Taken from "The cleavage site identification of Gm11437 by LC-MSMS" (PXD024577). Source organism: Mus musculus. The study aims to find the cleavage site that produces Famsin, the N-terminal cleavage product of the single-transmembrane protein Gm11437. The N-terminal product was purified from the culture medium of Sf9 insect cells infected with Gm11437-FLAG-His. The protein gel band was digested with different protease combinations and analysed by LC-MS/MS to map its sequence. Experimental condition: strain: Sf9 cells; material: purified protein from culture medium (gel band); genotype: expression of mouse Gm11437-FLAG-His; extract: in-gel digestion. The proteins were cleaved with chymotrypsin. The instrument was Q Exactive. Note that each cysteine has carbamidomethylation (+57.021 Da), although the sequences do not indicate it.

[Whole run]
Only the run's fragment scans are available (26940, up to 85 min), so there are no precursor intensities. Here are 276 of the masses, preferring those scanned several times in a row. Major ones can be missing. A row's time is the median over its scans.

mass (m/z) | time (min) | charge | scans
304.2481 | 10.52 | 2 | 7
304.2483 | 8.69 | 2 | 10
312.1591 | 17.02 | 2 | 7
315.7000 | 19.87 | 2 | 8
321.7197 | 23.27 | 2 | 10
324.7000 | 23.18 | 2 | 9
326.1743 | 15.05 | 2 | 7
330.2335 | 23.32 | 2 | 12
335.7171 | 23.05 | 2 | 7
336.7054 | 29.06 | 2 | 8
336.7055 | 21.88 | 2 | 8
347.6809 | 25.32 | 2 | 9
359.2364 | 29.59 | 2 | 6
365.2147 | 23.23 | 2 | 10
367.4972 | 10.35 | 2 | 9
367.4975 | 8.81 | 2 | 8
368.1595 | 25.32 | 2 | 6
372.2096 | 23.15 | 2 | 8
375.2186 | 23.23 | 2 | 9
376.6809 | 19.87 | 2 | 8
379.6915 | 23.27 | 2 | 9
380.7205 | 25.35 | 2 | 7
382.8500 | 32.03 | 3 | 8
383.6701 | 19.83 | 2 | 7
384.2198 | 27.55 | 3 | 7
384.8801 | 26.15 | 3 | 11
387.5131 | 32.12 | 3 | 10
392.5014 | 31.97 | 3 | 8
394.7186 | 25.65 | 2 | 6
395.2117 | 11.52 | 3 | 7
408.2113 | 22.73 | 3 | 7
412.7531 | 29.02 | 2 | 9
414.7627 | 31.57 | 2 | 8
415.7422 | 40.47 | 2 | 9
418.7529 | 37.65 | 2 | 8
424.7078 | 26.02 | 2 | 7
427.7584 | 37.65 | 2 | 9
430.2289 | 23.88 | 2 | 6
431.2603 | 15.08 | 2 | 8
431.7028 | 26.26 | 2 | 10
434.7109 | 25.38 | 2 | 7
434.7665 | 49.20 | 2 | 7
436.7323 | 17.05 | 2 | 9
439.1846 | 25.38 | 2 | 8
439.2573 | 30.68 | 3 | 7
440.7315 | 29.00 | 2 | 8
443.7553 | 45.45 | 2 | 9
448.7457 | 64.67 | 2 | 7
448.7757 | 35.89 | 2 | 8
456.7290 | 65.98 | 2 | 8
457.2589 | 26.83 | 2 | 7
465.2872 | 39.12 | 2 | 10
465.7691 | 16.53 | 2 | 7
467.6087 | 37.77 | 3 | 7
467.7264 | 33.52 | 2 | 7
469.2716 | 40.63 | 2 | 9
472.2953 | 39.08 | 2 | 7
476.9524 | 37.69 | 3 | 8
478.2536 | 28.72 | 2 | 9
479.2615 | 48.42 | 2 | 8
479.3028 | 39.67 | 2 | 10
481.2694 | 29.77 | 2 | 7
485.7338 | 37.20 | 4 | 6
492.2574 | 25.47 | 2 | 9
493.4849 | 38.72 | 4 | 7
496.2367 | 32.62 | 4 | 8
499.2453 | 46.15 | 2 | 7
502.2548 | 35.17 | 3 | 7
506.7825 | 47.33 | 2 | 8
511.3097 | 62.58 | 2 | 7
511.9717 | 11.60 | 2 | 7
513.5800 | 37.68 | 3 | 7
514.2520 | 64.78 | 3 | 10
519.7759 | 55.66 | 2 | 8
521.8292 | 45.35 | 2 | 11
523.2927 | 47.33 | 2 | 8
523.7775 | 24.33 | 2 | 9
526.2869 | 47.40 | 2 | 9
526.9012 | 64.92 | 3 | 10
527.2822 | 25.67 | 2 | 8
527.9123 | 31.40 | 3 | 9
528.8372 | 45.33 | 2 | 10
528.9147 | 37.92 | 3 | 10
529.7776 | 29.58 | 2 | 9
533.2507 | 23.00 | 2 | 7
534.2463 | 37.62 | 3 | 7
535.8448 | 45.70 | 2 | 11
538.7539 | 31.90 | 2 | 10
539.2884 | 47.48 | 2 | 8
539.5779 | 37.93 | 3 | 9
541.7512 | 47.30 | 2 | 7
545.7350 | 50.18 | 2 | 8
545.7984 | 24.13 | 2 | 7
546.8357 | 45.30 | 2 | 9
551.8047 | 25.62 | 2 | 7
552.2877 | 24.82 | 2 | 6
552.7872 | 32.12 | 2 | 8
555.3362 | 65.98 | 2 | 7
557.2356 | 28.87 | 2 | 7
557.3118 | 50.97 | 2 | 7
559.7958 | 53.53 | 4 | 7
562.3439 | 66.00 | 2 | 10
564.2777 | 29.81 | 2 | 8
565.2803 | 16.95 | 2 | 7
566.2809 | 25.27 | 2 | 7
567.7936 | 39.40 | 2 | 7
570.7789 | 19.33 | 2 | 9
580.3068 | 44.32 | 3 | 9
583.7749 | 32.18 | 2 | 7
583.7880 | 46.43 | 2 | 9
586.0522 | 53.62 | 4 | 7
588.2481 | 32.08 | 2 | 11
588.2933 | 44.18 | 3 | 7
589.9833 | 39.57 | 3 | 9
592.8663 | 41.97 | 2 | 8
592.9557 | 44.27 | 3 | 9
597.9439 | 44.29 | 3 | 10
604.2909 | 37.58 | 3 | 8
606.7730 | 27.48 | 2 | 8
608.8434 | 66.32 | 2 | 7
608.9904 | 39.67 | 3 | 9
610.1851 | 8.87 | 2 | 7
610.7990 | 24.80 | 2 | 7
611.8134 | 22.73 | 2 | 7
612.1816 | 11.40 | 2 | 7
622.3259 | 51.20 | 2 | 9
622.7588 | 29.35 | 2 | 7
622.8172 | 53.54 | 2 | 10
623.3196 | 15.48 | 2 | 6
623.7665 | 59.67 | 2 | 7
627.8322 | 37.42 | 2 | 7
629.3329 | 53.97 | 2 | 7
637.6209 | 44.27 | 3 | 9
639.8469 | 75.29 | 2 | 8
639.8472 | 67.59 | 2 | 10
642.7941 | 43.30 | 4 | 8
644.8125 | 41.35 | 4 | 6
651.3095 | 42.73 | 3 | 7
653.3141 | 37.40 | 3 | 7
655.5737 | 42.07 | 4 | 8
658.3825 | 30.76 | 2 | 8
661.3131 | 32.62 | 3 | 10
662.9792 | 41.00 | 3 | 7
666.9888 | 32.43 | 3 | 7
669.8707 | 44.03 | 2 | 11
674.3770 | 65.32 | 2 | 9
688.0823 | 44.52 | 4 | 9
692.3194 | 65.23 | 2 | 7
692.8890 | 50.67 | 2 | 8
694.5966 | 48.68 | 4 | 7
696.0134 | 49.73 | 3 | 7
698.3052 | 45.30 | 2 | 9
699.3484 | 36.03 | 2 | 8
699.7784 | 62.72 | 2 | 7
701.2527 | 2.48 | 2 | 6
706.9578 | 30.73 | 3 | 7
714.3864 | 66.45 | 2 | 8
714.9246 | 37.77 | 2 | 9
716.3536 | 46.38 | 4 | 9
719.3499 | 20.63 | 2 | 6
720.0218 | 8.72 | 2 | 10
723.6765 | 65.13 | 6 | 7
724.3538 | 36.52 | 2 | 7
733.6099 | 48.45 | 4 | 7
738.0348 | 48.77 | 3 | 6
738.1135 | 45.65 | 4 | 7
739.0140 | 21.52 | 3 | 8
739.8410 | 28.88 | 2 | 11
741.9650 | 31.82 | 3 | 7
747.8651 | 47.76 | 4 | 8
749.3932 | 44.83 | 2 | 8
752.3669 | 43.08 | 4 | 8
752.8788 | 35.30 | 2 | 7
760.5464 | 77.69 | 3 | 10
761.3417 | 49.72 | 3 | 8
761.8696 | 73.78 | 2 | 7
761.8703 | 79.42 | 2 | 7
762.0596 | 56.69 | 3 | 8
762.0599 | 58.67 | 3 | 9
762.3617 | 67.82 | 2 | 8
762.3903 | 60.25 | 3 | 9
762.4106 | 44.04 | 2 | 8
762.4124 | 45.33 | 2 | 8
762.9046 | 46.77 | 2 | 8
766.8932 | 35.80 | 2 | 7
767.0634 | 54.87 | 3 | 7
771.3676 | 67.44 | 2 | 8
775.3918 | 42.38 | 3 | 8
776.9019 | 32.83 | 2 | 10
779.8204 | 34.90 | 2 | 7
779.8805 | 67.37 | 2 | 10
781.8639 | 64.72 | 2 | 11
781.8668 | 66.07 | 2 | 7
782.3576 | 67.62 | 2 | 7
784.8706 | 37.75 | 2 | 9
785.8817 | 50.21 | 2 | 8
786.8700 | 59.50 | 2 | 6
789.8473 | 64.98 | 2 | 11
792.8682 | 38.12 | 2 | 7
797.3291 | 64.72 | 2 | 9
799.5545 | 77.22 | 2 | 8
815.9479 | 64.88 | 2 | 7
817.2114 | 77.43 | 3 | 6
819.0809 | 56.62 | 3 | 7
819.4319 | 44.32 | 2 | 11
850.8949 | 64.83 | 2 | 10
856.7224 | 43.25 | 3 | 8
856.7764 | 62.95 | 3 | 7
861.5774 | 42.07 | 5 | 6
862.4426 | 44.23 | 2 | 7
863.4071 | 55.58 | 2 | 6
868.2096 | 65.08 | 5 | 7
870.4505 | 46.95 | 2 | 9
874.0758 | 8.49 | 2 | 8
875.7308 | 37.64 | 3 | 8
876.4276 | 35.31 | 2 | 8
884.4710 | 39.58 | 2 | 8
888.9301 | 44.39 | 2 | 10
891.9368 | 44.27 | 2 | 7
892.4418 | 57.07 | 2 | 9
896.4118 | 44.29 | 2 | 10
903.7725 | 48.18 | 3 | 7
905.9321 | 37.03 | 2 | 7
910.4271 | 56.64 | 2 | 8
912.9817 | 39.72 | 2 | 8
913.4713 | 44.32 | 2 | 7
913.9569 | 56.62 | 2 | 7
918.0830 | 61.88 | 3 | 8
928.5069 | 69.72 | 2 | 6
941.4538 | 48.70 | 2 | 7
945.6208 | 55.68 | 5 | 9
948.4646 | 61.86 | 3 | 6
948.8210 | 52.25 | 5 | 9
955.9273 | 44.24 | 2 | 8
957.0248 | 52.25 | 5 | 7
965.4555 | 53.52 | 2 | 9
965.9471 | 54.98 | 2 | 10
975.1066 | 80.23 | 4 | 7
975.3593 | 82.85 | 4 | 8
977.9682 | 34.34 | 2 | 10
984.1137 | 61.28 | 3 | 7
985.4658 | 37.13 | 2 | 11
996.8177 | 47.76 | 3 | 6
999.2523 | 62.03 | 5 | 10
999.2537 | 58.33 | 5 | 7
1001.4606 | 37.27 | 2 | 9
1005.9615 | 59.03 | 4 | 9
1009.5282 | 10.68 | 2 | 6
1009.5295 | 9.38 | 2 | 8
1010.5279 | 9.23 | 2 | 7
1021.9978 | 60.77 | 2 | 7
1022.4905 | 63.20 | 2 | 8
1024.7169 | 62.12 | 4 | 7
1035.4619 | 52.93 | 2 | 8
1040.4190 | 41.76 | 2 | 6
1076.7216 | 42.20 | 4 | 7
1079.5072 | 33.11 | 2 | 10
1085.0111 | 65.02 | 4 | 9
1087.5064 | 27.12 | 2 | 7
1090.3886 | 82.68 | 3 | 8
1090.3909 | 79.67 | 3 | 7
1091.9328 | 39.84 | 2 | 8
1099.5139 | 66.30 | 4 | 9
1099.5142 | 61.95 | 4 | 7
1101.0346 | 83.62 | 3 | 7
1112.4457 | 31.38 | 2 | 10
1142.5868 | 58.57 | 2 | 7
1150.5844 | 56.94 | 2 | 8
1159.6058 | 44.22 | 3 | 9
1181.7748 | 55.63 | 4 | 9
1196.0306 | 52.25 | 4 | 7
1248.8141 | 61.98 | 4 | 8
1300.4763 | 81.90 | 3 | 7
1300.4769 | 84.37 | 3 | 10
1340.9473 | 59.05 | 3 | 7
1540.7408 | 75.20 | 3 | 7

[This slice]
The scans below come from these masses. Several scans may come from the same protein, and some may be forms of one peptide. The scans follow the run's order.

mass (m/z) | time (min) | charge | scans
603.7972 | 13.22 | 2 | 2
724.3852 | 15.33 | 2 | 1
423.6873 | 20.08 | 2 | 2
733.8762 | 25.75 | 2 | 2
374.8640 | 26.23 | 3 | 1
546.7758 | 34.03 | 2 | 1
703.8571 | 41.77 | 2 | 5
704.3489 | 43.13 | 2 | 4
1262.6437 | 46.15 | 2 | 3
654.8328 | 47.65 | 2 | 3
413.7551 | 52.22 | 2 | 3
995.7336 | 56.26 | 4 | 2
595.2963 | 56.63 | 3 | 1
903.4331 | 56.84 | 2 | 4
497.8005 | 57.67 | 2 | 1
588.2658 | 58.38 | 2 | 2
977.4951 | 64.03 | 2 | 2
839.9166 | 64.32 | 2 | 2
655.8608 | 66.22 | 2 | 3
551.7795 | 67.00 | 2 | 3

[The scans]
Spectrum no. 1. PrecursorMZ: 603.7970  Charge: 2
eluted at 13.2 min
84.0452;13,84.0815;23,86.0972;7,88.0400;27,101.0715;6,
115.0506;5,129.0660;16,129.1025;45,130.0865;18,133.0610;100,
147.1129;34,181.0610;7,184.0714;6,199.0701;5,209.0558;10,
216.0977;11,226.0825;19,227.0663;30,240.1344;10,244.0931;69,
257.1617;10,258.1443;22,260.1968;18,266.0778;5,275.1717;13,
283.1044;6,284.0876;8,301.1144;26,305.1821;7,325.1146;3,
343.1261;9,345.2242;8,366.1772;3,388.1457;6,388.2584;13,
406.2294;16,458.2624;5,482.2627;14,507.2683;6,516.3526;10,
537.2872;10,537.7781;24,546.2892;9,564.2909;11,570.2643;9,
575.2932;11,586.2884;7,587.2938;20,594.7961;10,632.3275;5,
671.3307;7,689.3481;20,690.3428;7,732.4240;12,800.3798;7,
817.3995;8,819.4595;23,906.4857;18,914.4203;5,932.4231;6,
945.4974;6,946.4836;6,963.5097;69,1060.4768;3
Match: DQGSSSEKIQK
How sure: probable, 90%
From: Chymotrypsinogen A (P00766, Bos taurus), a common contaminant
What each peak is:
immonium E-H2O: 84.05
immonium K-NH3: 84.08
immonium L/I: 86.10
a1: 88.04
immonium Q: 101.07
y1-H2O: 129.10
y1-NH3: 130.09
y1: 147.11
a2: 216.10
b2-H2O: 226.08
b2-NH3: 227.07
b2: 244.09
y2-H2O: 257.16
y2-NH3: 258.14
y2: 275.17
b3-H2O: 283.10
b3-NH3: 284.09
b3: 301.11
b4: 388.15
y3: 388.26
internal SEKI: 458.26
y9^2: 482.26
y4: 516.35
y10-H2O^2: 537.29
y10-NH3^2: 537.78
y10^2: 546.29
precursor-H2O^2: 594.80
y6: 732.42
y7: 819.46
y8: 906.49
b9-H2O: 914.42
b9: 932.42
y9-H2O: 945.50
y9-NH3: 946.48
y9: 963.51
b10: 1060.48

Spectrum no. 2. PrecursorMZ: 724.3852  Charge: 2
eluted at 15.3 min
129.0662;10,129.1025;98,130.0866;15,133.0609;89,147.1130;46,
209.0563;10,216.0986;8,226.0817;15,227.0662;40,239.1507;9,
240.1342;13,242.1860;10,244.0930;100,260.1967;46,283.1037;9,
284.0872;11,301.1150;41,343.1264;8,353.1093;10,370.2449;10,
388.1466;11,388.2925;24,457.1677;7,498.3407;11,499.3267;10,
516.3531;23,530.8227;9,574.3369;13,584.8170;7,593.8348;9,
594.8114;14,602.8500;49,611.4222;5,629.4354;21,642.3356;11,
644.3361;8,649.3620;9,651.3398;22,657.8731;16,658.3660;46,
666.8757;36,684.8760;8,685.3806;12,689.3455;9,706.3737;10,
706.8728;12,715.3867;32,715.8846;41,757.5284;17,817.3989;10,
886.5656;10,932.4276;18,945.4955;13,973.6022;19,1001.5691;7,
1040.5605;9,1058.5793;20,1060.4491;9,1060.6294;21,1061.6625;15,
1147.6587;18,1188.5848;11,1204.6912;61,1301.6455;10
Compared with scan 1, this peptide measures about 241.18 Da heavier. Recurring here: that scan's b2, b3, b4, b9 and y1. Moved by the same mass: scan 1's y2 to 516.35 (y4 here), y3 to 629.44 (y5 here), y4 to 757.53 (y6 here), y6 to 973.60 (y8 here), y7 to 1060.63 (y9 here).
Match: DQGSSSEKIQKLK
How sure: probable, 90%
From: Chymotrypsinogen A (P00766, Bos taurus), a common contaminant
What each peak is:
y1-H2O: 129.10
y1-NH3: 130.09
y1: 147.11
a2: 216.10
b2-H2O: 226.08
b2-NH3: 227.07
y2-H2O: 242.19
b2: 244.09
y2: 260.20
b3-H2O: 283.10
b3-NH3: 284.09
b3: 301.12
internal KIQ: 370.24
b4: 388.15
y3: 388.29
b5-H2O: 457.17
y4-H2O: 498.34
y4-NH3: 499.33
y4: 516.35
y9^2: 530.82
y10^2: 574.34
y11^2: 602.85
y5: 629.44
b12-H2O^2: 642.34
b12^2: 651.34
y12-H2O^2: 657.87
y12-NH3^2: 658.37
y12^2: 666.88
precursor-H2O^2: 715.39
precursor-NH3^2: 715.88
y6: 757.53
y7: 886.57
b9: 932.43
y8: 973.60
y9: 1060.63
y10: 1147.66
b11: 1188.58
y11: 1204.69

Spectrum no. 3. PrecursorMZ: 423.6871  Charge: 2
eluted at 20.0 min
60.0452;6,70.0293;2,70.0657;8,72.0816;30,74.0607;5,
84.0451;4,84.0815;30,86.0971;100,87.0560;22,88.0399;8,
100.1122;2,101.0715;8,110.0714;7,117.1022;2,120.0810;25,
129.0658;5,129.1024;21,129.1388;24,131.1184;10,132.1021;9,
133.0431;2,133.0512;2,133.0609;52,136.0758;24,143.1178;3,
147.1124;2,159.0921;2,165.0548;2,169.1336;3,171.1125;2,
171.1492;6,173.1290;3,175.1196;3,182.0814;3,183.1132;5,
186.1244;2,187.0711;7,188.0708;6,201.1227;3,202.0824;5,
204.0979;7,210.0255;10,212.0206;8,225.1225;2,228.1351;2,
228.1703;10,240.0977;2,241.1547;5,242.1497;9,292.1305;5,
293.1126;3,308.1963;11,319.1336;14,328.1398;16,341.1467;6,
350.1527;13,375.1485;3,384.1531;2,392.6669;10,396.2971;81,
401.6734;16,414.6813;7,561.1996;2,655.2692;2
Match: not identified

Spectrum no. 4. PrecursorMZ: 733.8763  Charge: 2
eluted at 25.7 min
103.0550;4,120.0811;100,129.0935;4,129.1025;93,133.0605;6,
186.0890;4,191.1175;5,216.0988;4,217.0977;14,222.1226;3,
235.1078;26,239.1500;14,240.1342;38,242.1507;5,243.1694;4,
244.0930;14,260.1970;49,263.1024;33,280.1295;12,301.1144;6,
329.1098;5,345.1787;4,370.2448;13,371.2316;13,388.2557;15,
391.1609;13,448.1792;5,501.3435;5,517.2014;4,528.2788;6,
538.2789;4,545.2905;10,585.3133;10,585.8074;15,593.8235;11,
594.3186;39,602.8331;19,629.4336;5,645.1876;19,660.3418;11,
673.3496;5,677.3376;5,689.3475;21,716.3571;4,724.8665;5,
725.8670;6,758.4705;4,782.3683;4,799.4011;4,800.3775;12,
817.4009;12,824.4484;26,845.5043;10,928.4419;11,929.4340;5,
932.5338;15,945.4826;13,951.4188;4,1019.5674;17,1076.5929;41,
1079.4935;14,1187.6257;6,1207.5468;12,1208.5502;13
Match: FDQGSSSEKIQKL
How sure: confident, 99%
From: Chymotrypsinogen A (P00766, Bos taurus), a common contaminant
What each peak is:
immonium F: 120.08
internal QG: 186.09
internal DQ-CO: 216.10
a2: 235.11
internal IQ: 242.15
y2-NH3: 243.17
internal DQ: 244.09
y2: 260.20
b2: 263.10
internal DQG: 301.11
internal SEK: 345.18
y3-H2O: 370.24
y3-NH3: 371.23
y3: 388.26
b3: 391.16
b4: 448.18
y4: 501.34
b5-H2O: 517.20
y11-H2O^2: 593.82
y11-NH3^2: 594.32
y11^2: 602.83
y5: 629.43
y12^2: 660.34
precursor-H2O^2: 724.87
y6: 758.47
y7: 845.50
y8: 932.53
y9: 1019.57
y10: 1076.59
b10: 1079.49
y11-NH3: 1187.63
b11: 1207.55
b11 13C: 1208.55

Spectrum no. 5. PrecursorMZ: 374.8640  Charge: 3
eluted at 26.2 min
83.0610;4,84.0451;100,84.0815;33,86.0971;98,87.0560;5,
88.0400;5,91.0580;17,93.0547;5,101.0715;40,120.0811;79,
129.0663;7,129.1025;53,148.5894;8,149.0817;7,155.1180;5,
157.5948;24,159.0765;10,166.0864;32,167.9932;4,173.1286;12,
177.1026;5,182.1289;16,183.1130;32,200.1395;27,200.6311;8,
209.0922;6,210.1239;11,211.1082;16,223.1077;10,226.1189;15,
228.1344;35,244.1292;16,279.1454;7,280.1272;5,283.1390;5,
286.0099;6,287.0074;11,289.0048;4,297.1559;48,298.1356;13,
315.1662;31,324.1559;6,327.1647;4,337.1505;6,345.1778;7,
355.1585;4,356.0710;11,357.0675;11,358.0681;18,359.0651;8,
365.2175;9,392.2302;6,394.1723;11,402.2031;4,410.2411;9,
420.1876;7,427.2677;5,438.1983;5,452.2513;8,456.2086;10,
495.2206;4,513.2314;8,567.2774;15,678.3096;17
Match: QVSLQDKTGF
How sure: confident, 99%
From: Chymotrypsinogen A (P00766, Bos taurus), a common contaminant
What each peak is:
immonium Q-NH3: 84.05
immonium K-NH3: 84.08
immonium L/I: 86.10
immonium D: 88.04
a1: 101.07
immonium F: 120.08
internal TG: 159.08
y1: 166.09
a2: 200.14
b2-H2O: 210.12
b2-NH3: 211.11
y2: 223.11
b2: 228.13
internal DK: 244.13
b3-H2O: 297.16
b3: 315.17
y3: 324.16
internal DKT-H2O: 327.16
internal DKT: 345.18
b4-H2O: 410.24
y4: 452.25
y5: 567.28
y6-NH3: 678.31

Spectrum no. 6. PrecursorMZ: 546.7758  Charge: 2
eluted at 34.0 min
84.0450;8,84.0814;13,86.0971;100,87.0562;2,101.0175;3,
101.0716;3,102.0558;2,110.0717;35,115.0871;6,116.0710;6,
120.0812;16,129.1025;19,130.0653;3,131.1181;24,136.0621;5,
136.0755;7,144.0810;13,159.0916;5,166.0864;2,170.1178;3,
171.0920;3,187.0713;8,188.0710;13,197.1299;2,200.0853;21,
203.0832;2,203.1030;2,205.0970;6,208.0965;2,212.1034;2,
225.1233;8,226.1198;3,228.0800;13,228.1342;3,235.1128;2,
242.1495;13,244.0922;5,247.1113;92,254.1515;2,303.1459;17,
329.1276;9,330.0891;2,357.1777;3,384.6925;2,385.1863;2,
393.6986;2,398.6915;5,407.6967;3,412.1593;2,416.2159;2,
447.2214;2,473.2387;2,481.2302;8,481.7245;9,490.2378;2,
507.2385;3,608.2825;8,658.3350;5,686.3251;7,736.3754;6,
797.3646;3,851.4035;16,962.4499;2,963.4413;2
Match: LQDKTGFHF
How sure: confident, 99%
From: Chymotrypsinogen A (P00766, Bos taurus), a common contaminant
What each peak is:
immonium Q-NH3: 84.05
immonium K-NH3: 84.08
immonium L/I: 86.10
immonium Q: 101.07
immonium H: 110.07
immonium F: 120.08
y1: 166.09
internal GF: 205.10
b2-NH3: 225.12
b2: 242.15
internal QD: 244.09
y2: 303.15
b3: 357.18
internal QDKT: 473.24
y8-H2O^2: 481.23
y8-NH3^2: 481.72
y8^2: 490.24
y4: 507.24
y5: 608.28
y6: 736.38
y7: 851.40
y8-NH3: 962.45

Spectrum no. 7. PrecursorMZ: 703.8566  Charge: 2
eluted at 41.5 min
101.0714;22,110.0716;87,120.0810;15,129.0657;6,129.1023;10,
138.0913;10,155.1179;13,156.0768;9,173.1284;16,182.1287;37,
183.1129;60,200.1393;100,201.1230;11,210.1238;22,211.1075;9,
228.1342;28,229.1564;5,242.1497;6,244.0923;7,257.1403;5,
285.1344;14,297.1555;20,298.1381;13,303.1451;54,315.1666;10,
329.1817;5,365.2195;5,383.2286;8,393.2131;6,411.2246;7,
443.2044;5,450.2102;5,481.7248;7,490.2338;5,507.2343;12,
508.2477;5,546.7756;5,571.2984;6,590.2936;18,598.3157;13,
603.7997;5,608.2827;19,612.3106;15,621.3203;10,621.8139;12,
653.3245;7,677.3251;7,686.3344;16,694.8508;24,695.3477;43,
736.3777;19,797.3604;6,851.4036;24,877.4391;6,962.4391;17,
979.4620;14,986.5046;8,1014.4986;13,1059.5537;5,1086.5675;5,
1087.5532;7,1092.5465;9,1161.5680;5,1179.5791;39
Compared with scan 5, this peptide measures about 284.13 Da heavier. Shared peaks include that scan's b2 and b3. Shifted by that mass: that scan's y1 to 450.21 (y3 here), y2 to 507.23 (y4 here), y3 to 608.28 (y5 here), y4 to 736.38 (y6 here), y5 to 851.40 (y7 here).
Match: QVSLQDKTGFHF
How sure: confident, 99%
From: Chymotrypsinogen A (P00766, Bos taurus), a common contaminant
What each peak is:
a1: 101.07
immonium H: 110.07
immonium F: 120.08
internal SL-CO: 173.13
internal SL-H2O: 183.11
a2: 200.14
internal SL: 201.12
b2-H2O: 210.12
b2-NH3: 211.11
b2: 228.13
internal LQ: 242.15
internal QD: 244.09
y2-H2O: 285.13
b3-H2O: 297.16
b3-NH3: 298.14
y2: 303.15
b3: 315.17
internal SLQ: 329.18
b4-NH3: 411.22
internal TGFH: 443.20
y3: 450.21
y8-NH3^2: 481.72
y8^2: 490.23
y4: 507.23
y9^2: 546.78
y10^2: 590.29
y5: 608.28
b11-H2O^2: 612.31
b11^2: 621.32
b6-H2O: 653.32
precursor-H2O^2: 694.85
precursor-NH3^2: 695.35
y6: 736.38
y7: 851.40
y8-NH3: 962.44
y8: 979.46
b10-H2O: 1086.57
y9: 1092.55
y10-H2O: 1161.57
y10: 1179.58

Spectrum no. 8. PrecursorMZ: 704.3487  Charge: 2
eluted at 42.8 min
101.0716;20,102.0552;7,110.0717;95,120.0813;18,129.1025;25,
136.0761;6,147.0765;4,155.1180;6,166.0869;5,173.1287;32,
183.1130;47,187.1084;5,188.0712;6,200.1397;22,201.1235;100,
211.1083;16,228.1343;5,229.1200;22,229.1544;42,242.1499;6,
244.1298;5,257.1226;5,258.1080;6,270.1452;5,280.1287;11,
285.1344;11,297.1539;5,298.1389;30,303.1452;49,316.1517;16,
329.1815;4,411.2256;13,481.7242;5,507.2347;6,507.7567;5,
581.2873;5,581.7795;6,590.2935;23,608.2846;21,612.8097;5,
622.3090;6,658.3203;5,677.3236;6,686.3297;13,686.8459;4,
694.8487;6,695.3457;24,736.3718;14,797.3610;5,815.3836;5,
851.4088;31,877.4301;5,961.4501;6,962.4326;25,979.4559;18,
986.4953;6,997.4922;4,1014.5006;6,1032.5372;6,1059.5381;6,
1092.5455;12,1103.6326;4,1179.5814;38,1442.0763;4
Compared with scan 7, this peptide measures about 0.98 Da heavier. Recurring here: that scan's y4, y5, y6, y7, y8, y9, y10 and y10^2. Shifted by that mass: scan 7's b2 to 229.12, b3 to 316.15.
Match: Q[+0.9840]VSLQDKTGFHF
How sure: confident, 99%
From: Chymotrypsinogen A (P00766, Bos taurus), a common contaminant
What each peak is:
immonium Q: 101.07
a1: 102.06
immonium H: 110.07
immonium F: 120.08
y1: 166.09
internal VS: 187.11
a2: 201.12
b2-H2O: 211.11
b2: 229.12
internal LQ: 242.15
internal DK: 244.13
y2-H2O: 285.13
b3-H2O: 298.14
y2: 303.15
b3: 316.15
internal SLQ: 329.18
b4-H2O: 411.23
y8-NH3^2: 481.72
y4: 507.23
y10-H2O^2: 581.29
y10-NH3^2: 581.78
y10^2: 590.29
y5: 608.28
b11-H2O^2: 612.81
precursor-H2O^2: 695.35
y6: 736.37
y7: 851.41
y8-H2O: 961.45
y8-NH3: 962.43
y8: 979.46
y9: 1092.55
y10: 1179.58

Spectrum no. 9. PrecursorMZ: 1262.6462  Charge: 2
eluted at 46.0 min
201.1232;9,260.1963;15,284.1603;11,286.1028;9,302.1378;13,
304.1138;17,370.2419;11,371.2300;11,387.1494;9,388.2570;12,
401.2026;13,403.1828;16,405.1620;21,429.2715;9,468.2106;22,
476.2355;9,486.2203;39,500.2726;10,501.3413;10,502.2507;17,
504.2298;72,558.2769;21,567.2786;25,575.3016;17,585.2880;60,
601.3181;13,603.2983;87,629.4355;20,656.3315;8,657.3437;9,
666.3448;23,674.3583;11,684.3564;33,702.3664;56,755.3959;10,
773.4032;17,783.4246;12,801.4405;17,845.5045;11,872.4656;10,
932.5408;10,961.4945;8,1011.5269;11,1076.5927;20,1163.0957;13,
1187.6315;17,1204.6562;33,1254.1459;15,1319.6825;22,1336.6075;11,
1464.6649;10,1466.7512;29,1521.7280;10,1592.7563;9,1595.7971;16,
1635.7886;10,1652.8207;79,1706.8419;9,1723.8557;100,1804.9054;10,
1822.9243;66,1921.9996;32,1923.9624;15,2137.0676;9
Against scan 4, this peptide measures about 1057.54 Da heavier. The peaks in common include scan 4's y2, y3, y4, y5, y7, y8 and y10.
Match: VTTSDVVVAGEFDQGSSSEKIQKL
How sure: confident, 99%
From: Chymotrypsinogen A (P00766, Bos taurus), a common contaminant
What each peak is:
b2: 201.12
y2: 260.20
b3-H2O: 284.16
internal TSD-H2O: 286.10
internal SDV: 302.14
internal TSD: 304.11
y3-NH3: 371.23
y3: 388.26
internal SDVV: 401.20
internal TSDV: 403.18
internal TTSD: 405.16
a5: 476.24
b5-H2O: 486.22
y4: 501.34
b5: 504.23
a6: 575.30
b6-H2O: 585.29
b6: 603.30
y5: 629.44
b7-H2O: 684.36
b7: 702.37
b8-H2O: 783.42
b8: 801.44
y7: 845.50
b9: 872.47
y8: 932.54
y18^2: 961.49
y10: 1076.59
y11-NH3: 1187.63
y11: 1204.66
precursor-NH3^2: 1254.15
y12: 1319.68
y13: 1466.75
b16: 1592.76
y14: 1595.80
y15-NH3: 1635.79
y15: 1652.82
y16-NH3: 1706.84
y16: 1723.86
y17-H2O: 1804.91
y17: 1822.92
y18: 1922.00

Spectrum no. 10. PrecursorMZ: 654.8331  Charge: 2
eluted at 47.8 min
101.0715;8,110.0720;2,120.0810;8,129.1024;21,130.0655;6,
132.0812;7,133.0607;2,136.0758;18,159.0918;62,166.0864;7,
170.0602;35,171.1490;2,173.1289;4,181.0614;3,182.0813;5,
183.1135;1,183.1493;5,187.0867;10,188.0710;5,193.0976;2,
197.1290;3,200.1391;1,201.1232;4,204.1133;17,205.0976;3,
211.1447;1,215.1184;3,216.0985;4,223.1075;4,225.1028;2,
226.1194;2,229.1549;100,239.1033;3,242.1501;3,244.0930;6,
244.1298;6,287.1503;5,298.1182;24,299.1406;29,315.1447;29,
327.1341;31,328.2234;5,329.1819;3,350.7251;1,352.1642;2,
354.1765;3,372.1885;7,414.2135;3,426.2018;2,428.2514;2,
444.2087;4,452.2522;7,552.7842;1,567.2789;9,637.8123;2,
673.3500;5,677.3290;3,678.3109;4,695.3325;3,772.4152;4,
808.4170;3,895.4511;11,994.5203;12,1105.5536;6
Against scan 5, the neutral mass is about 186.08 Da heavier. Shared peaks include that scan's y1, y2, y4 and y5. Shifted by that mass: that scan's b2 to 414.21 (b3 here).
Match: WQVSLQDKTGF
How sure: confident, 99%
From: Chymotrypsinogen A (P00766, Bos taurus), a common contaminant
What each peak is:
immonium Q: 101.07
immonium F: 120.08
immonium W: 159.09
y1: 166.09
y2-H2O: 205.10
y2: 223.11
a2: 287.15
b2-NH3: 298.12
b2: 315.14
internal SLQ: 329.18
internal QDK: 372.19
b3: 414.21
internal QVSL: 428.25
internal SLQD: 444.21
y4: 452.25
y10-H2O^2: 552.78
y5: 567.28
y6-H2O: 677.33
y6-NH3: 678.31
y6: 695.33
y7: 808.42
y8: 895.45
y9: 994.52
y10-NH3: 1105.55

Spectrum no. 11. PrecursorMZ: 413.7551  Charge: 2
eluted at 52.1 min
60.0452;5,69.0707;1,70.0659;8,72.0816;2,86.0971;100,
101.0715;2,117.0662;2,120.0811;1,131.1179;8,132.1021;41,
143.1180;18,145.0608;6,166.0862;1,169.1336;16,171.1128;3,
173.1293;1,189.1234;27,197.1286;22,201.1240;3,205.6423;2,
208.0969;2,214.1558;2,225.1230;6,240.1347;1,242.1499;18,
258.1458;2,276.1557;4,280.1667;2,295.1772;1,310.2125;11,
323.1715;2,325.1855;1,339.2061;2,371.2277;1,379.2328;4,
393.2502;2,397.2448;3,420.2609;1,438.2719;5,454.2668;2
Match: IQPVLSGL
How sure: confident, 99%
From: Chymotrypsinogen A (P00766, Bos taurus), a common contaminant
What each peak is:
immonium S: 60.05
immonium P: 70.07
immonium V: 72.08
immonium L/I: 86.10
immonium Q: 101.07
internal SG-CO: 117.07
y1: 132.10
internal SG: 145.06
internal PV-CO: 169.13
y2-H2O: 171.11
internal LS-CO: 173.13
y2: 189.12
internal PV: 197.13
internal LS: 201.12
a2: 214.16
b2-NH3: 225.12
b2: 242.15
y3-H2O: 258.15
y3: 276.16
internal PVL: 310.21
internal QPV: 325.19
b3: 339.21
y4-H2O: 371.23
internal PVLS: 397.24
b4-H2O: 420.26
b4: 438.27
internal PVLSG: 454.27

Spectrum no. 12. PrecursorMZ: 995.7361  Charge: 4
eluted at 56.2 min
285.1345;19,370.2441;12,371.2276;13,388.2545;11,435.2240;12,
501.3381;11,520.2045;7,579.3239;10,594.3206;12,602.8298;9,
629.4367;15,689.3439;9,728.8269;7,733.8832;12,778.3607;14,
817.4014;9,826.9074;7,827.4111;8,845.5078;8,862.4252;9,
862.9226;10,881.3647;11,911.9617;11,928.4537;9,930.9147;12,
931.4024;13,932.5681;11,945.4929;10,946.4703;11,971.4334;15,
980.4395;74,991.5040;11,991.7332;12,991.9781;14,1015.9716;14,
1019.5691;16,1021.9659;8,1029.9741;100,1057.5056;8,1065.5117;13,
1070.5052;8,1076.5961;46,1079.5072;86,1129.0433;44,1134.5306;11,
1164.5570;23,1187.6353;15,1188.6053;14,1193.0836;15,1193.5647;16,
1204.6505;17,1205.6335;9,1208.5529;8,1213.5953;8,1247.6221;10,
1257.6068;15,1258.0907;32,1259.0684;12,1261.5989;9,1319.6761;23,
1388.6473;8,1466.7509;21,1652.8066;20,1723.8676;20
Match: INENW[+3.9949]VVTAAHCGVTTSDVVVAGEFDQGSSSEKIQKL
How sure: unlikely, 30%
From: Chymotrypsinogen A (P00766, Bos taurus), a common contaminant, if the peptide is right
What each peak is:
y3-H2O: 370.24
y3-NH3: 371.23
y3: 388.25
y4: 501.34
internal EFDQ: 520.20
y11-NH3^2: 594.32
y11^2: 602.83
y5: 629.44
b13^2: 728.83
y13^2: 733.88
b14^2: 778.36
y15^2: 826.91
y15^2 13C: 827.41
y7: 845.51
y16^2: 862.43
y16^2 13C: 862.92
y17^2: 911.96
b18-H2O^2: 971.43
b18^2: 980.44
y9: 1019.57
b19^2: 1029.97
b20-H2O^2: 1070.51
y10: 1076.60
b20^2: 1079.51
b21^2: 1129.04
b22^2: 1164.56
y11-NH3: 1187.64
b23^2: 1193.08
y11: 1204.65
b24^2: 1257.61
y12: 1319.68
b26^2: 1388.65
y13: 1466.75
y15: 1652.81
y16: 1723.87

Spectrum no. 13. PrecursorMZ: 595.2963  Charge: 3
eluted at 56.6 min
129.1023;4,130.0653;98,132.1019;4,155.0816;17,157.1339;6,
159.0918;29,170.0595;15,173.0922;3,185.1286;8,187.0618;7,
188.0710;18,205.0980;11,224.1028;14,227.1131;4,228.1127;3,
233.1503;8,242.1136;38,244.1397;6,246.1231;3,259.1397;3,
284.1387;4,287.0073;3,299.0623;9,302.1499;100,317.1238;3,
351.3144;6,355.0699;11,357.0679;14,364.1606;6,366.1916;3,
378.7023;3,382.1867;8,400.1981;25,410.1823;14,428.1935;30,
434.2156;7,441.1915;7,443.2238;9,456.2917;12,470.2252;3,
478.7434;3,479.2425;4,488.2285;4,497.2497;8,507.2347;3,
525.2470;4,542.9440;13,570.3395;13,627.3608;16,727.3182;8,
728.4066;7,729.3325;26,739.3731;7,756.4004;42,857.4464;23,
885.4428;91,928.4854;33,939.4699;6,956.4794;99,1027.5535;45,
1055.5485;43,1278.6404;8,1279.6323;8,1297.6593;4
Match: SRIVNGEEAVPGSWPW
How sure: confident, 99%
From: Chymotrypsinogen A (P00766, Bos taurus), a common contaminant
What each peak is:
internal PG: 155.08
immonium W: 159.09
y1: 205.10
internal PGS-H2O: 224.10
b2-NH3: 227.11
internal PGS: 242.11
b2: 244.14
y2-H2O: 284.14
y2: 302.15
b7^2: 378.70
internal PGSW: 428.19
b8-H2O^2: 434.22
b8^2: 443.22
b4: 456.29
b9-NH3^2: 470.23
b9^2: 478.74
b9^2 13C: 479.24
y3: 488.23
internal PGSWP: 525.25
b5: 570.34
b6: 627.36
a7: 728.41
y6: 729.33
b7-NH3: 739.37
b7: 756.40
a8: 857.45
b8: 885.44
a9: 928.49
b9: 956.48
a10: 1027.55
b10: 1055.55
b13-H2O: 1278.64
b13-NH3: 1279.63

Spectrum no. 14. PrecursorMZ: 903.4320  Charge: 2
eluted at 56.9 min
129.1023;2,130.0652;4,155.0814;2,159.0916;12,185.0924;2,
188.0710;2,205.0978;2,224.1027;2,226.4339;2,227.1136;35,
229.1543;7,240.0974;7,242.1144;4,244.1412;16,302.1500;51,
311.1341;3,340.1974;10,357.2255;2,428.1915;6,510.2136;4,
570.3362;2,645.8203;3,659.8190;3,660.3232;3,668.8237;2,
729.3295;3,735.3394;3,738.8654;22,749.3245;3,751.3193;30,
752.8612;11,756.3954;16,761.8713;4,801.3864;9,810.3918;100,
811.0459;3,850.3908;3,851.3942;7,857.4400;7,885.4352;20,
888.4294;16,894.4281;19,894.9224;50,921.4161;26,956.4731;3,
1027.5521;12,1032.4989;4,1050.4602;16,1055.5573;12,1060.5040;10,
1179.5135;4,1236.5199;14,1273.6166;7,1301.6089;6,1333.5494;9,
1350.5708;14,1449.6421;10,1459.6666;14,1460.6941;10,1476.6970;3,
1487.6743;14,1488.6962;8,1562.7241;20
Match: not identified

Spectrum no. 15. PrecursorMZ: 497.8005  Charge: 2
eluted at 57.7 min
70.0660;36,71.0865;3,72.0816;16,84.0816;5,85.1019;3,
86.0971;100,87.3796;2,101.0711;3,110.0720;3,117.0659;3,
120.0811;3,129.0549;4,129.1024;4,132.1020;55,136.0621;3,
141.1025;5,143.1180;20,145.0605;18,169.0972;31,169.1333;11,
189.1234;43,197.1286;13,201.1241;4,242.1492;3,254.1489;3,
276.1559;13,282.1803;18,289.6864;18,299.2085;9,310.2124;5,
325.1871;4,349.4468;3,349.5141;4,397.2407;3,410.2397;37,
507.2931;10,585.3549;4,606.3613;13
Compared with scan 11, the neutral mass is about 168.09 Da heavier. The peaks in common include scan 11's y1, y2 and y3. Shifted by that mass: that scan's b2 to 410.24 (b4 here), b3 to 507.29 (b5 here), b4 to 606.36 (b6 here).
Match: PAIQPVLSGL
How sure: confident, 99%
From: Chymotrypsinogen A (P00766, Bos taurus), a common contaminant
What each peak is:
immonium P: 70.07
immonium V: 72.08
immonium L/I: 86.10
immonium Q: 101.07
internal SG-CO: 117.07
y1: 132.10
a2: 141.10
internal SG: 145.06
b2: 169.10
internal PV-CO: 169.13
y2: 189.12
internal PV: 197.13
internal LS: 201.12
internal IQ: 242.15
y3: 276.16
b3: 282.18
internal PVL: 310.21
internal QPV: 325.19
b4: 410.24
b5: 507.29
y6: 585.35
b6: 606.36

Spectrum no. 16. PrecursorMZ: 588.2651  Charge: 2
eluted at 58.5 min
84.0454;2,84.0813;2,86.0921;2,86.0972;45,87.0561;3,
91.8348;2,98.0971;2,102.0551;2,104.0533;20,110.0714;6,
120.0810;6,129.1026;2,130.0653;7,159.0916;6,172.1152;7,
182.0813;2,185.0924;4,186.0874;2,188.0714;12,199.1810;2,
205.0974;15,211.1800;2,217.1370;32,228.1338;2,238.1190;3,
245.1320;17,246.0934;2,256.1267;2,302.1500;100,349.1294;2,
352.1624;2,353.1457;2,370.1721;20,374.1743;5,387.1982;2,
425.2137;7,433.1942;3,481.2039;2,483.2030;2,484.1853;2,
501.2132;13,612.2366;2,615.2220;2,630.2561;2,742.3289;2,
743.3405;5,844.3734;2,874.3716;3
Match: MLEPSANMPW
How sure: confident, 99%
From: Elongation factor 1-alpha 1 (Eef1a1, P10126)
What each peak is:
immonium E-H2O: 84.05
immonium L/I: 86.10
immonium N: 87.06
immonium E: 102.06
immonium M: 104.05
immonium W: 159.09
internal PS: 185.09
internal AN: 186.09
y1: 205.10
a2: 217.14
b2: 245.13
y2: 302.15
internal PSAN: 370.17
b3: 374.17
y3: 433.19
internal PSANM: 501.21
b7: 743.34

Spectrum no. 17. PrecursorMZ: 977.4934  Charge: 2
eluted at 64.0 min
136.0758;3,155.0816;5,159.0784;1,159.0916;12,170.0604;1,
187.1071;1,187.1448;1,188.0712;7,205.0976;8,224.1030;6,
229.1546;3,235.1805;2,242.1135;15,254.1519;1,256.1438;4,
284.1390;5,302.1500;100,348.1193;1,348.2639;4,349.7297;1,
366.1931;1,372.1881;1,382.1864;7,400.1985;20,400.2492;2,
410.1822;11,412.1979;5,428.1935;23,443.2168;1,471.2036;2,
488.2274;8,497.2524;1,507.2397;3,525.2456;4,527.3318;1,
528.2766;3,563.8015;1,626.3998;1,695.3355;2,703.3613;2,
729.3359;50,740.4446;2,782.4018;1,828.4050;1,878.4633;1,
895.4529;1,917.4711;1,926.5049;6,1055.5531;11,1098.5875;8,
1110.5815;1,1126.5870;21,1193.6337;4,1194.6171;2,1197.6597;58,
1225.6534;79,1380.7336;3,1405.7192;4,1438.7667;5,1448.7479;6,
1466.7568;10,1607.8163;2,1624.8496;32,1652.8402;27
Compared with scan 13, this peptide measures about 170.11 Da heavier. Recurring here: scan 13's y1, y2, y3 and y6. Moved by the same mass, divided by the ion's charge: that scan's b4 to 626.40 (b6 here), b5 to 740.44 (b7 here), b7 to 926.50 (b9 here), b8 to 1055.55 (b10 here), b8^2 to 528.28 (b10^2 here).
Match: GLSRIVNGEEAVPGSWPW
How sure: confident, 99%
From: Chymotrypsinogen A (P00766, Bos taurus), a common contaminant
What each peak is:
internal PG: 155.08
immonium W: 159.09
y1: 205.10
internal PGS-H2O: 224.10
internal PGS: 242.11
internal VPG: 254.15
y2-H2O: 284.14
y2: 302.15
internal PGSW: 428.19
y3: 488.23
internal PGSWP: 525.25
b5: 527.33
b10^2: 528.28
b11^2: 563.80
b6: 626.40
y6: 729.34
b7: 740.44
y7: 828.41
b9: 926.50
b10: 1055.55
a11: 1098.59
b11: 1126.59
a12: 1197.66
b12: 1225.65
a15: 1438.77
b15-H2O: 1448.75
b15: 1466.76
a16: 1624.85
b16: 1652.84

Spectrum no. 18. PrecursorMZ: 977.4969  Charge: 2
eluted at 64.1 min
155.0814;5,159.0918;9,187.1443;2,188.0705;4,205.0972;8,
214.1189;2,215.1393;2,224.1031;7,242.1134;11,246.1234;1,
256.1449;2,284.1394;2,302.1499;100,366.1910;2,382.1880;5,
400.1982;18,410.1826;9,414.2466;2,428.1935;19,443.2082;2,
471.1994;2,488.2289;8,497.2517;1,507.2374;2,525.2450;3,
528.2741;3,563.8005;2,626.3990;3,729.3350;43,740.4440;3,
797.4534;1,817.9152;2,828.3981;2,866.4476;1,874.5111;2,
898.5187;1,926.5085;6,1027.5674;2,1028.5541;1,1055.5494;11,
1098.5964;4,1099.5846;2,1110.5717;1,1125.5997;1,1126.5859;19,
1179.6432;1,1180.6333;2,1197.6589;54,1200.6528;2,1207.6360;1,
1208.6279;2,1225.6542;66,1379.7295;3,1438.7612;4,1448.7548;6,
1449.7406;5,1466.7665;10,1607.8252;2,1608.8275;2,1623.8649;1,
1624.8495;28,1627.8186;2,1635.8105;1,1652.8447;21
The same precursor as scan 17 and at about the same time. Recurring here: scan 17's b12, b15, b16, y1, y2, y3, y6 and y7.
Match: GLSRIVNGEEAVPGSWPW
How sure: confident, 99%
From: Chymotrypsinogen A (P00766, Bos taurus), a common contaminant
What each peak is:
internal PG: 155.08
immonium W: 159.09
y1: 205.10
internal VN: 214.12
internal PGS-H2O: 224.10
internal PGS: 242.11
y2-H2O: 284.14
y2: 302.15
b4: 414.25
internal PGSW: 428.19
y3: 488.23
internal PGSWP: 525.25
b10^2: 528.27
b11^2: 563.80
b6: 626.40
y6: 729.34
b7: 740.44
b16-H2O^2: 817.92
y7: 828.40
b17-H2O^2: 866.45
b9: 926.51
b10: 1055.55
a11: 1098.60
b11: 1126.59
a12: 1197.66
b12-H2O: 1207.64
b12-NH3: 1208.63
b12: 1225.65
b14: 1379.73
a15: 1438.76
b15-H2O: 1448.75
b15-NH3: 1449.74
b15: 1466.77
a16: 1624.85
b16-NH3: 1635.81
b16: 1652.84

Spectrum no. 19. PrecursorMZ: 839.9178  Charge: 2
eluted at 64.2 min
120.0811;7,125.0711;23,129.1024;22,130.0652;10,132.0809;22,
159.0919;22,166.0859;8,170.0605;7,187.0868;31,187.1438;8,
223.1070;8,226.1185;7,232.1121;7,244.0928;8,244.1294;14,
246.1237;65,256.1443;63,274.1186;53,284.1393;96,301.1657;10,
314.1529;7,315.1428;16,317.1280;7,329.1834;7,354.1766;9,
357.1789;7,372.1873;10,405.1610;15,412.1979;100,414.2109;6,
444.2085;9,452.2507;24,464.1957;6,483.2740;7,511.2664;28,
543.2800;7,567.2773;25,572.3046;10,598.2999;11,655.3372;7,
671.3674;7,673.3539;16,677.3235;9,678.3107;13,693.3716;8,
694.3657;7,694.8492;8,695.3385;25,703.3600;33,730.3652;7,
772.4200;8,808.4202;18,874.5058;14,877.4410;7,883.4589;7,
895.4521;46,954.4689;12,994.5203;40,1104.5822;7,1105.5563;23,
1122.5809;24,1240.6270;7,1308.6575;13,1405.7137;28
Against scan 10, this peptide measures about 370.17 Da heavier. Shared peaks include that scan's y1, y2, y4, y5, y6, y7, y8 and y9.
Match: SWPWQVSLQDKTGF
How sure: confident, 99%
From: Chymotrypsinogen A (P00766, Bos taurus), a common contaminant
What each peak is:
immonium F: 120.08
immonium W: 159.09
y1: 166.09
y2: 223.11
internal QD: 244.09
internal DK: 244.13
a2: 246.12
internal WP-CO: 256.14
b2: 274.12
internal WP: 284.14
internal WQ: 315.14
internal SLQ: 329.18
internal LQD: 357.18
internal QDK: 372.19
internal PWQ: 412.20
internal WQV: 414.21
internal SLQD: 444.21
y4: 452.25
internal PWQV: 511.27
y5: 567.28
internal PWQVS: 598.30
y6-H2O: 677.32
y6-NH3: 678.31
y12-NH3^2: 694.85
y6: 695.34
y12^2: 703.36
y7: 808.42
y8-H2O: 877.44
y8: 895.45
y9: 994.52
y10-NH3: 1105.56
y10: 1122.58
y11: 1308.66
y12: 1405.71

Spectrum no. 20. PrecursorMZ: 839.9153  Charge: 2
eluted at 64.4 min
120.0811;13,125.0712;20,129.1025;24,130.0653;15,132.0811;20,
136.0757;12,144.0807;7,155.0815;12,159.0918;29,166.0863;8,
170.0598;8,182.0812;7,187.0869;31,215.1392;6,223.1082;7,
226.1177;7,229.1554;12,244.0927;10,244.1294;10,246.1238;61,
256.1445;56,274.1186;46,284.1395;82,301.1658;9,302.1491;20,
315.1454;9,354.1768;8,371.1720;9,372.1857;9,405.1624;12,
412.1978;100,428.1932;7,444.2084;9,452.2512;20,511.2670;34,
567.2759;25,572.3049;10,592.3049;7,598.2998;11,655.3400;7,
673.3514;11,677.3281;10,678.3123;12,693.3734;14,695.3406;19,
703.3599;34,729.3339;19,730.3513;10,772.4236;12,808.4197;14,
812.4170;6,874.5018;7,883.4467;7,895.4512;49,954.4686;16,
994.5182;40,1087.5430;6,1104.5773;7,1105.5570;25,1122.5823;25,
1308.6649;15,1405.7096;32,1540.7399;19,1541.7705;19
Same precursor as scan 19 and at about the same time. Recurring here: scan 19's y6, y7, y8, y9, y10, y11, y12 and y12^2.
Match: SWPWQVSLQDKTGF
How sure: confident, 99%
From: Chymotrypsinogen A (P00766, Bos taurus), a common contaminant
What each peak is:
immonium F: 120.08
immonium W: 159.09
y1: 166.09
y2: 223.11
internal QD: 244.09
internal DK: 244.13
a2: 246.12
internal WP-CO: 256.14
b2: 274.12
internal WP: 284.14
internal WQ: 315.15
b3: 371.17
internal QDK: 372.19
internal PWQ: 412.20
internal SLQD: 444.21
y4: 452.25
internal PWQV: 511.27
y5: 567.28
internal PWQVS: 598.30
y6-H2O: 677.33
y6-NH3: 678.31
y6: 695.34
y12^2: 703.36
y7: 808.42
y8: 895.45
y9: 994.52
y10-H2O: 1104.58
y10-NH3: 1105.56
y10: 1122.58
y11: 1308.66
y12: 1405.71

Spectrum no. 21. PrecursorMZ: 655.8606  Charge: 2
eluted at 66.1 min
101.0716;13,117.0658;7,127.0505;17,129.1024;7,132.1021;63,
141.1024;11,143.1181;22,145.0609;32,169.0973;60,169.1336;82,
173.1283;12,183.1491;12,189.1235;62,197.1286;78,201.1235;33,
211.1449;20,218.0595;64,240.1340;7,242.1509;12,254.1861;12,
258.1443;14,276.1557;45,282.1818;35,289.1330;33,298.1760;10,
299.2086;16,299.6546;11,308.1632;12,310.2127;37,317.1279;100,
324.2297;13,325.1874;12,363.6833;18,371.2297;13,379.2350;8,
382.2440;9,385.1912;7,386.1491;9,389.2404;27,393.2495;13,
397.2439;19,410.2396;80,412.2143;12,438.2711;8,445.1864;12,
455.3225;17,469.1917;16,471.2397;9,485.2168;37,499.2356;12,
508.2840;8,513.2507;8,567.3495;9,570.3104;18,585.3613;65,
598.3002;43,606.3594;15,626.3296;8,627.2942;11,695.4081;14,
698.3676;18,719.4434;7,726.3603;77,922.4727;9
Compared with scan 15, this peptide measures about 316.12 Da heavier. Shared peaks include scan 15's y1, y2, y3 and y6. Moved by the same mass: scan 15's b2 to 485.22 (b5 here), b3 to 598.30 (b6 here), b4 to 726.36 (b7 here).
Match: CGVPAIQPVLSGL
How sure: confident, 99%
From: Chymotrypsinogen A (P00766, Bos taurus), a common contaminant
What each peak is:
immonium Q: 101.07
internal SG-CO: 117.07
internal SG-H2O: 127.05
y1: 132.10
internal PA-CO: 141.10
internal SG: 145.06
internal PA: 169.10
internal VP-CO: 169.13
internal LS-CO: 173.13
y2: 189.12
internal VP: 197.13
internal LS: 201.12
b2: 218.06
internal IQ: 242.15
y3-H2O: 258.14
y3: 276.16
internal PAI: 282.18
a3: 289.13
internal PVL: 310.21
b3: 317.13
internal QPV: 325.19
y4-H2O: 371.23
y4: 389.24
internal PVLS: 397.24
internal PAIQ: 410.24
internal IQPV: 438.27
b5: 485.22
y6-H2O: 567.35
a6: 570.31
y6: 585.36
b6: 598.30
internal PAIQPV: 606.36
y7-H2O: 695.41
a7: 698.37
b7: 726.36

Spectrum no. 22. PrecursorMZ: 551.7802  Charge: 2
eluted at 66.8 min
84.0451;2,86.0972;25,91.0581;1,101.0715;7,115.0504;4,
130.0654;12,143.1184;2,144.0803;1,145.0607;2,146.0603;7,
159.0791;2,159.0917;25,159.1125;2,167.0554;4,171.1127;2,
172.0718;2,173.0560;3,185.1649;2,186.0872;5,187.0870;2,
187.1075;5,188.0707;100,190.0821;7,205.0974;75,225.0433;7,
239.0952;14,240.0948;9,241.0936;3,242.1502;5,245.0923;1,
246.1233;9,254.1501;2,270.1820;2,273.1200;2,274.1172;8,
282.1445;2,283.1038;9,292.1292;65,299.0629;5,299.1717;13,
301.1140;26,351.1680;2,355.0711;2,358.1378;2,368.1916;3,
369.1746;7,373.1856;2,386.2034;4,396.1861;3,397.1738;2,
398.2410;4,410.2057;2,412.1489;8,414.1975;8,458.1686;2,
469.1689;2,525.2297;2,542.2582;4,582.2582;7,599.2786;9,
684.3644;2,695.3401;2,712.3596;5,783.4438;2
Match: NGELQGIVSW
How sure: possible, 50%
Alternatives: NGEIQGIVSW (possible, 50%)
Leucine and isoleucine cannot be told apart here.
From: Anionic trypsin-2 (Prss2, P07146)
What each peak is for the first candidate:
immonium E-H2O: 84.05
immonium L/I: 86.10
immonium Q: 101.07
internal GI-CO: 143.12
immonium W: 159.09
internal VS-CO: 159.11
internal GI: 171.11
b2: 172.07
internal QG: 186.09
y1-H2O: 187.09
internal VS: 187.11
y1: 205.10
internal LQ: 242.15
internal GIV: 270.18
a3: 273.12
y2-H2O: 274.12
b3-H2O: 283.10
y2: 292.13
internal LQG: 299.17
b3: 301.11
y3-H2O: 373.19
a4: 386.20
b4-H2O: 396.19
b4-NH3: 397.17
internal QGIV: 398.24
b4: 414.20
b5-NH3: 525.23
b5: 542.26
b6: 599.28
a7: 684.36
b7-NH3: 695.34
b7: 712.36

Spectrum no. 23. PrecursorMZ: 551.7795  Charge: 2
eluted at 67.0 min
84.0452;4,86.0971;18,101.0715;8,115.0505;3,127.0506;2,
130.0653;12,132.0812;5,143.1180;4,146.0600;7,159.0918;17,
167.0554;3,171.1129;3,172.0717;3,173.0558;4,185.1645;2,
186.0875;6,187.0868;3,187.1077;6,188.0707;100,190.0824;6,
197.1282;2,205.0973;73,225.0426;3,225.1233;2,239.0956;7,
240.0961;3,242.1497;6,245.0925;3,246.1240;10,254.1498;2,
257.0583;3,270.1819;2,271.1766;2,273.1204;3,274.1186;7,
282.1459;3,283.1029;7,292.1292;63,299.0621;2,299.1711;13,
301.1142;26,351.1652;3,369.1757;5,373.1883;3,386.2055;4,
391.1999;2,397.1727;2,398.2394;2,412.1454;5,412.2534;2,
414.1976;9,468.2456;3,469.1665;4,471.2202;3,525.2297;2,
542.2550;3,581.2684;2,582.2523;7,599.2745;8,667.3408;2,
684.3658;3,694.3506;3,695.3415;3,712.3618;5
Match: NGELQGIVSW
How sure: possible, 50%
Alternatives: NGEIQGIVSW (possible, 50%)
Leucine and isoleucine cannot be told apart here.
From: Anionic trypsin-2 (Prss2, P07146)
What each peak is for the first candidate:
immonium E-H2O: 84.05
immonium L/I: 86.10
immonium Q: 101.07
internal GI-CO: 143.12
immonium W: 159.09
internal GI: 171.11
b2: 172.07
internal QG: 186.09
y1-H2O: 187.09
internal VS: 187.11
y1: 205.10
internal LQ: 242.15
internal GIV: 270.18
a3: 273.12
y2-H2O: 274.12
b3-H2O: 283.10
y2: 292.13
internal LQG: 299.17
b3: 301.11
y3-H2O: 373.19
a4: 386.21
y3: 391.20
b4-NH3: 397.17
internal QGIV: 398.24
internal LQGI: 412.25
b4: 414.20
b5-NH3: 525.23
b5: 542.26
b6-H2O: 581.27
b6-NH3: 582.25
b6: 599.27
a7: 684.37
b7-H2O: 694.35
b7-NH3: 695.34
b7: 712.36

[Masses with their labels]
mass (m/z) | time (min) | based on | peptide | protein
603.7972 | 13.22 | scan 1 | DQGSSSEKIQK | Chymotrypsinogen A (P00766) of Bos taurus, a contaminant
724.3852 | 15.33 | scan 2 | DQGSSSEKIQKLK | Chymotrypsinogen A (P00766) of Bos taurus, a contaminant
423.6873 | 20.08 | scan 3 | unassigned | -
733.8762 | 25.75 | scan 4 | FDQGSSSEKIQKL | Chymotrypsinogen A (P00766) of Bos taurus, a contaminant
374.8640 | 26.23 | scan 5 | QVSLQDKTGF | Chymotrypsinogen A (P00766) of Bos taurus, a contaminant
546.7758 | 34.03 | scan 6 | LQDKTGFHF | Chymotrypsinogen A (P00766) of Bos taurus, a contaminant
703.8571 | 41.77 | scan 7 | QVSLQDKTGFHF | Chymotrypsinogen A (P00766) of Bos taurus, a contaminant
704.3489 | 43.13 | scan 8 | Q[+0.9840]VSLQDKTGFHF | Chymotrypsinogen A (P00766) of Bos taurus, a contaminant
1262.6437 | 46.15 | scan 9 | VTTSDVVVAGEFDQGSSSEKIQKL | Chymotrypsinogen A (P00766) of Bos taurus, a contaminant
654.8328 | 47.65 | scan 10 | WQVSLQDKTGF | Chymotrypsinogen A (P00766) of Bos taurus, a contaminant
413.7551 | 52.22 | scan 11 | IQPVLSGL | Chymotrypsinogen A (P00766) of Bos taurus, a contaminant
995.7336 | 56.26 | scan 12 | INENW[+3.9949]VVTAAHCGVTTSDVVVAGEFDQGSSSEKIQKL (only a guess) | Chymotrypsinogen A (P00766) of Bos taurus, a contaminant, if the peptide is right
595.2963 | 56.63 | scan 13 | SRIVNGEEAVPGSWPW | Chymotrypsinogen A (P00766) of Bos taurus, a contaminant
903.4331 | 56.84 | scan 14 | unassigned | -
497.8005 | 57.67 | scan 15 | PAIQPVLSGL | Chymotrypsinogen A (P00766) of Bos taurus, a contaminant
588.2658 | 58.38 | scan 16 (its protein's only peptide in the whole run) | MLEPSANMPW | Eef1a1 (rests on one peptide)
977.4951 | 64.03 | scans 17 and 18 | GLSRIVNGEEAVPGSWPW | Chymotrypsinogen A (P00766) of Bos taurus, a contaminant
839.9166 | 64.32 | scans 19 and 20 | SWPWQVSLQDKTGF | Chymotrypsinogen A (P00766) of Bos taurus, a contaminant
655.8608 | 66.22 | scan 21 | CGVPAIQPVLSGL | Chymotrypsinogen A (P00766) of Bos taurus, a contaminant
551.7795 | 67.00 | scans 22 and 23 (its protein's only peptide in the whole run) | NGELQGIVSW (I or L uncertain) | Prss2 (rests on one peptide)

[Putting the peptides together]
- Scans 1, 2, 4, 5, 6, 7, 8, 9, 10, 11, 13, 15, 17, 18, 19, 20 and 21: 14 peptides of Chymotrypsinogen A (P00766, Bos taurus), a common contaminant. These scans cover residues 1-41 and 60-84 of its 245 residues. Scan 12 may belong here too.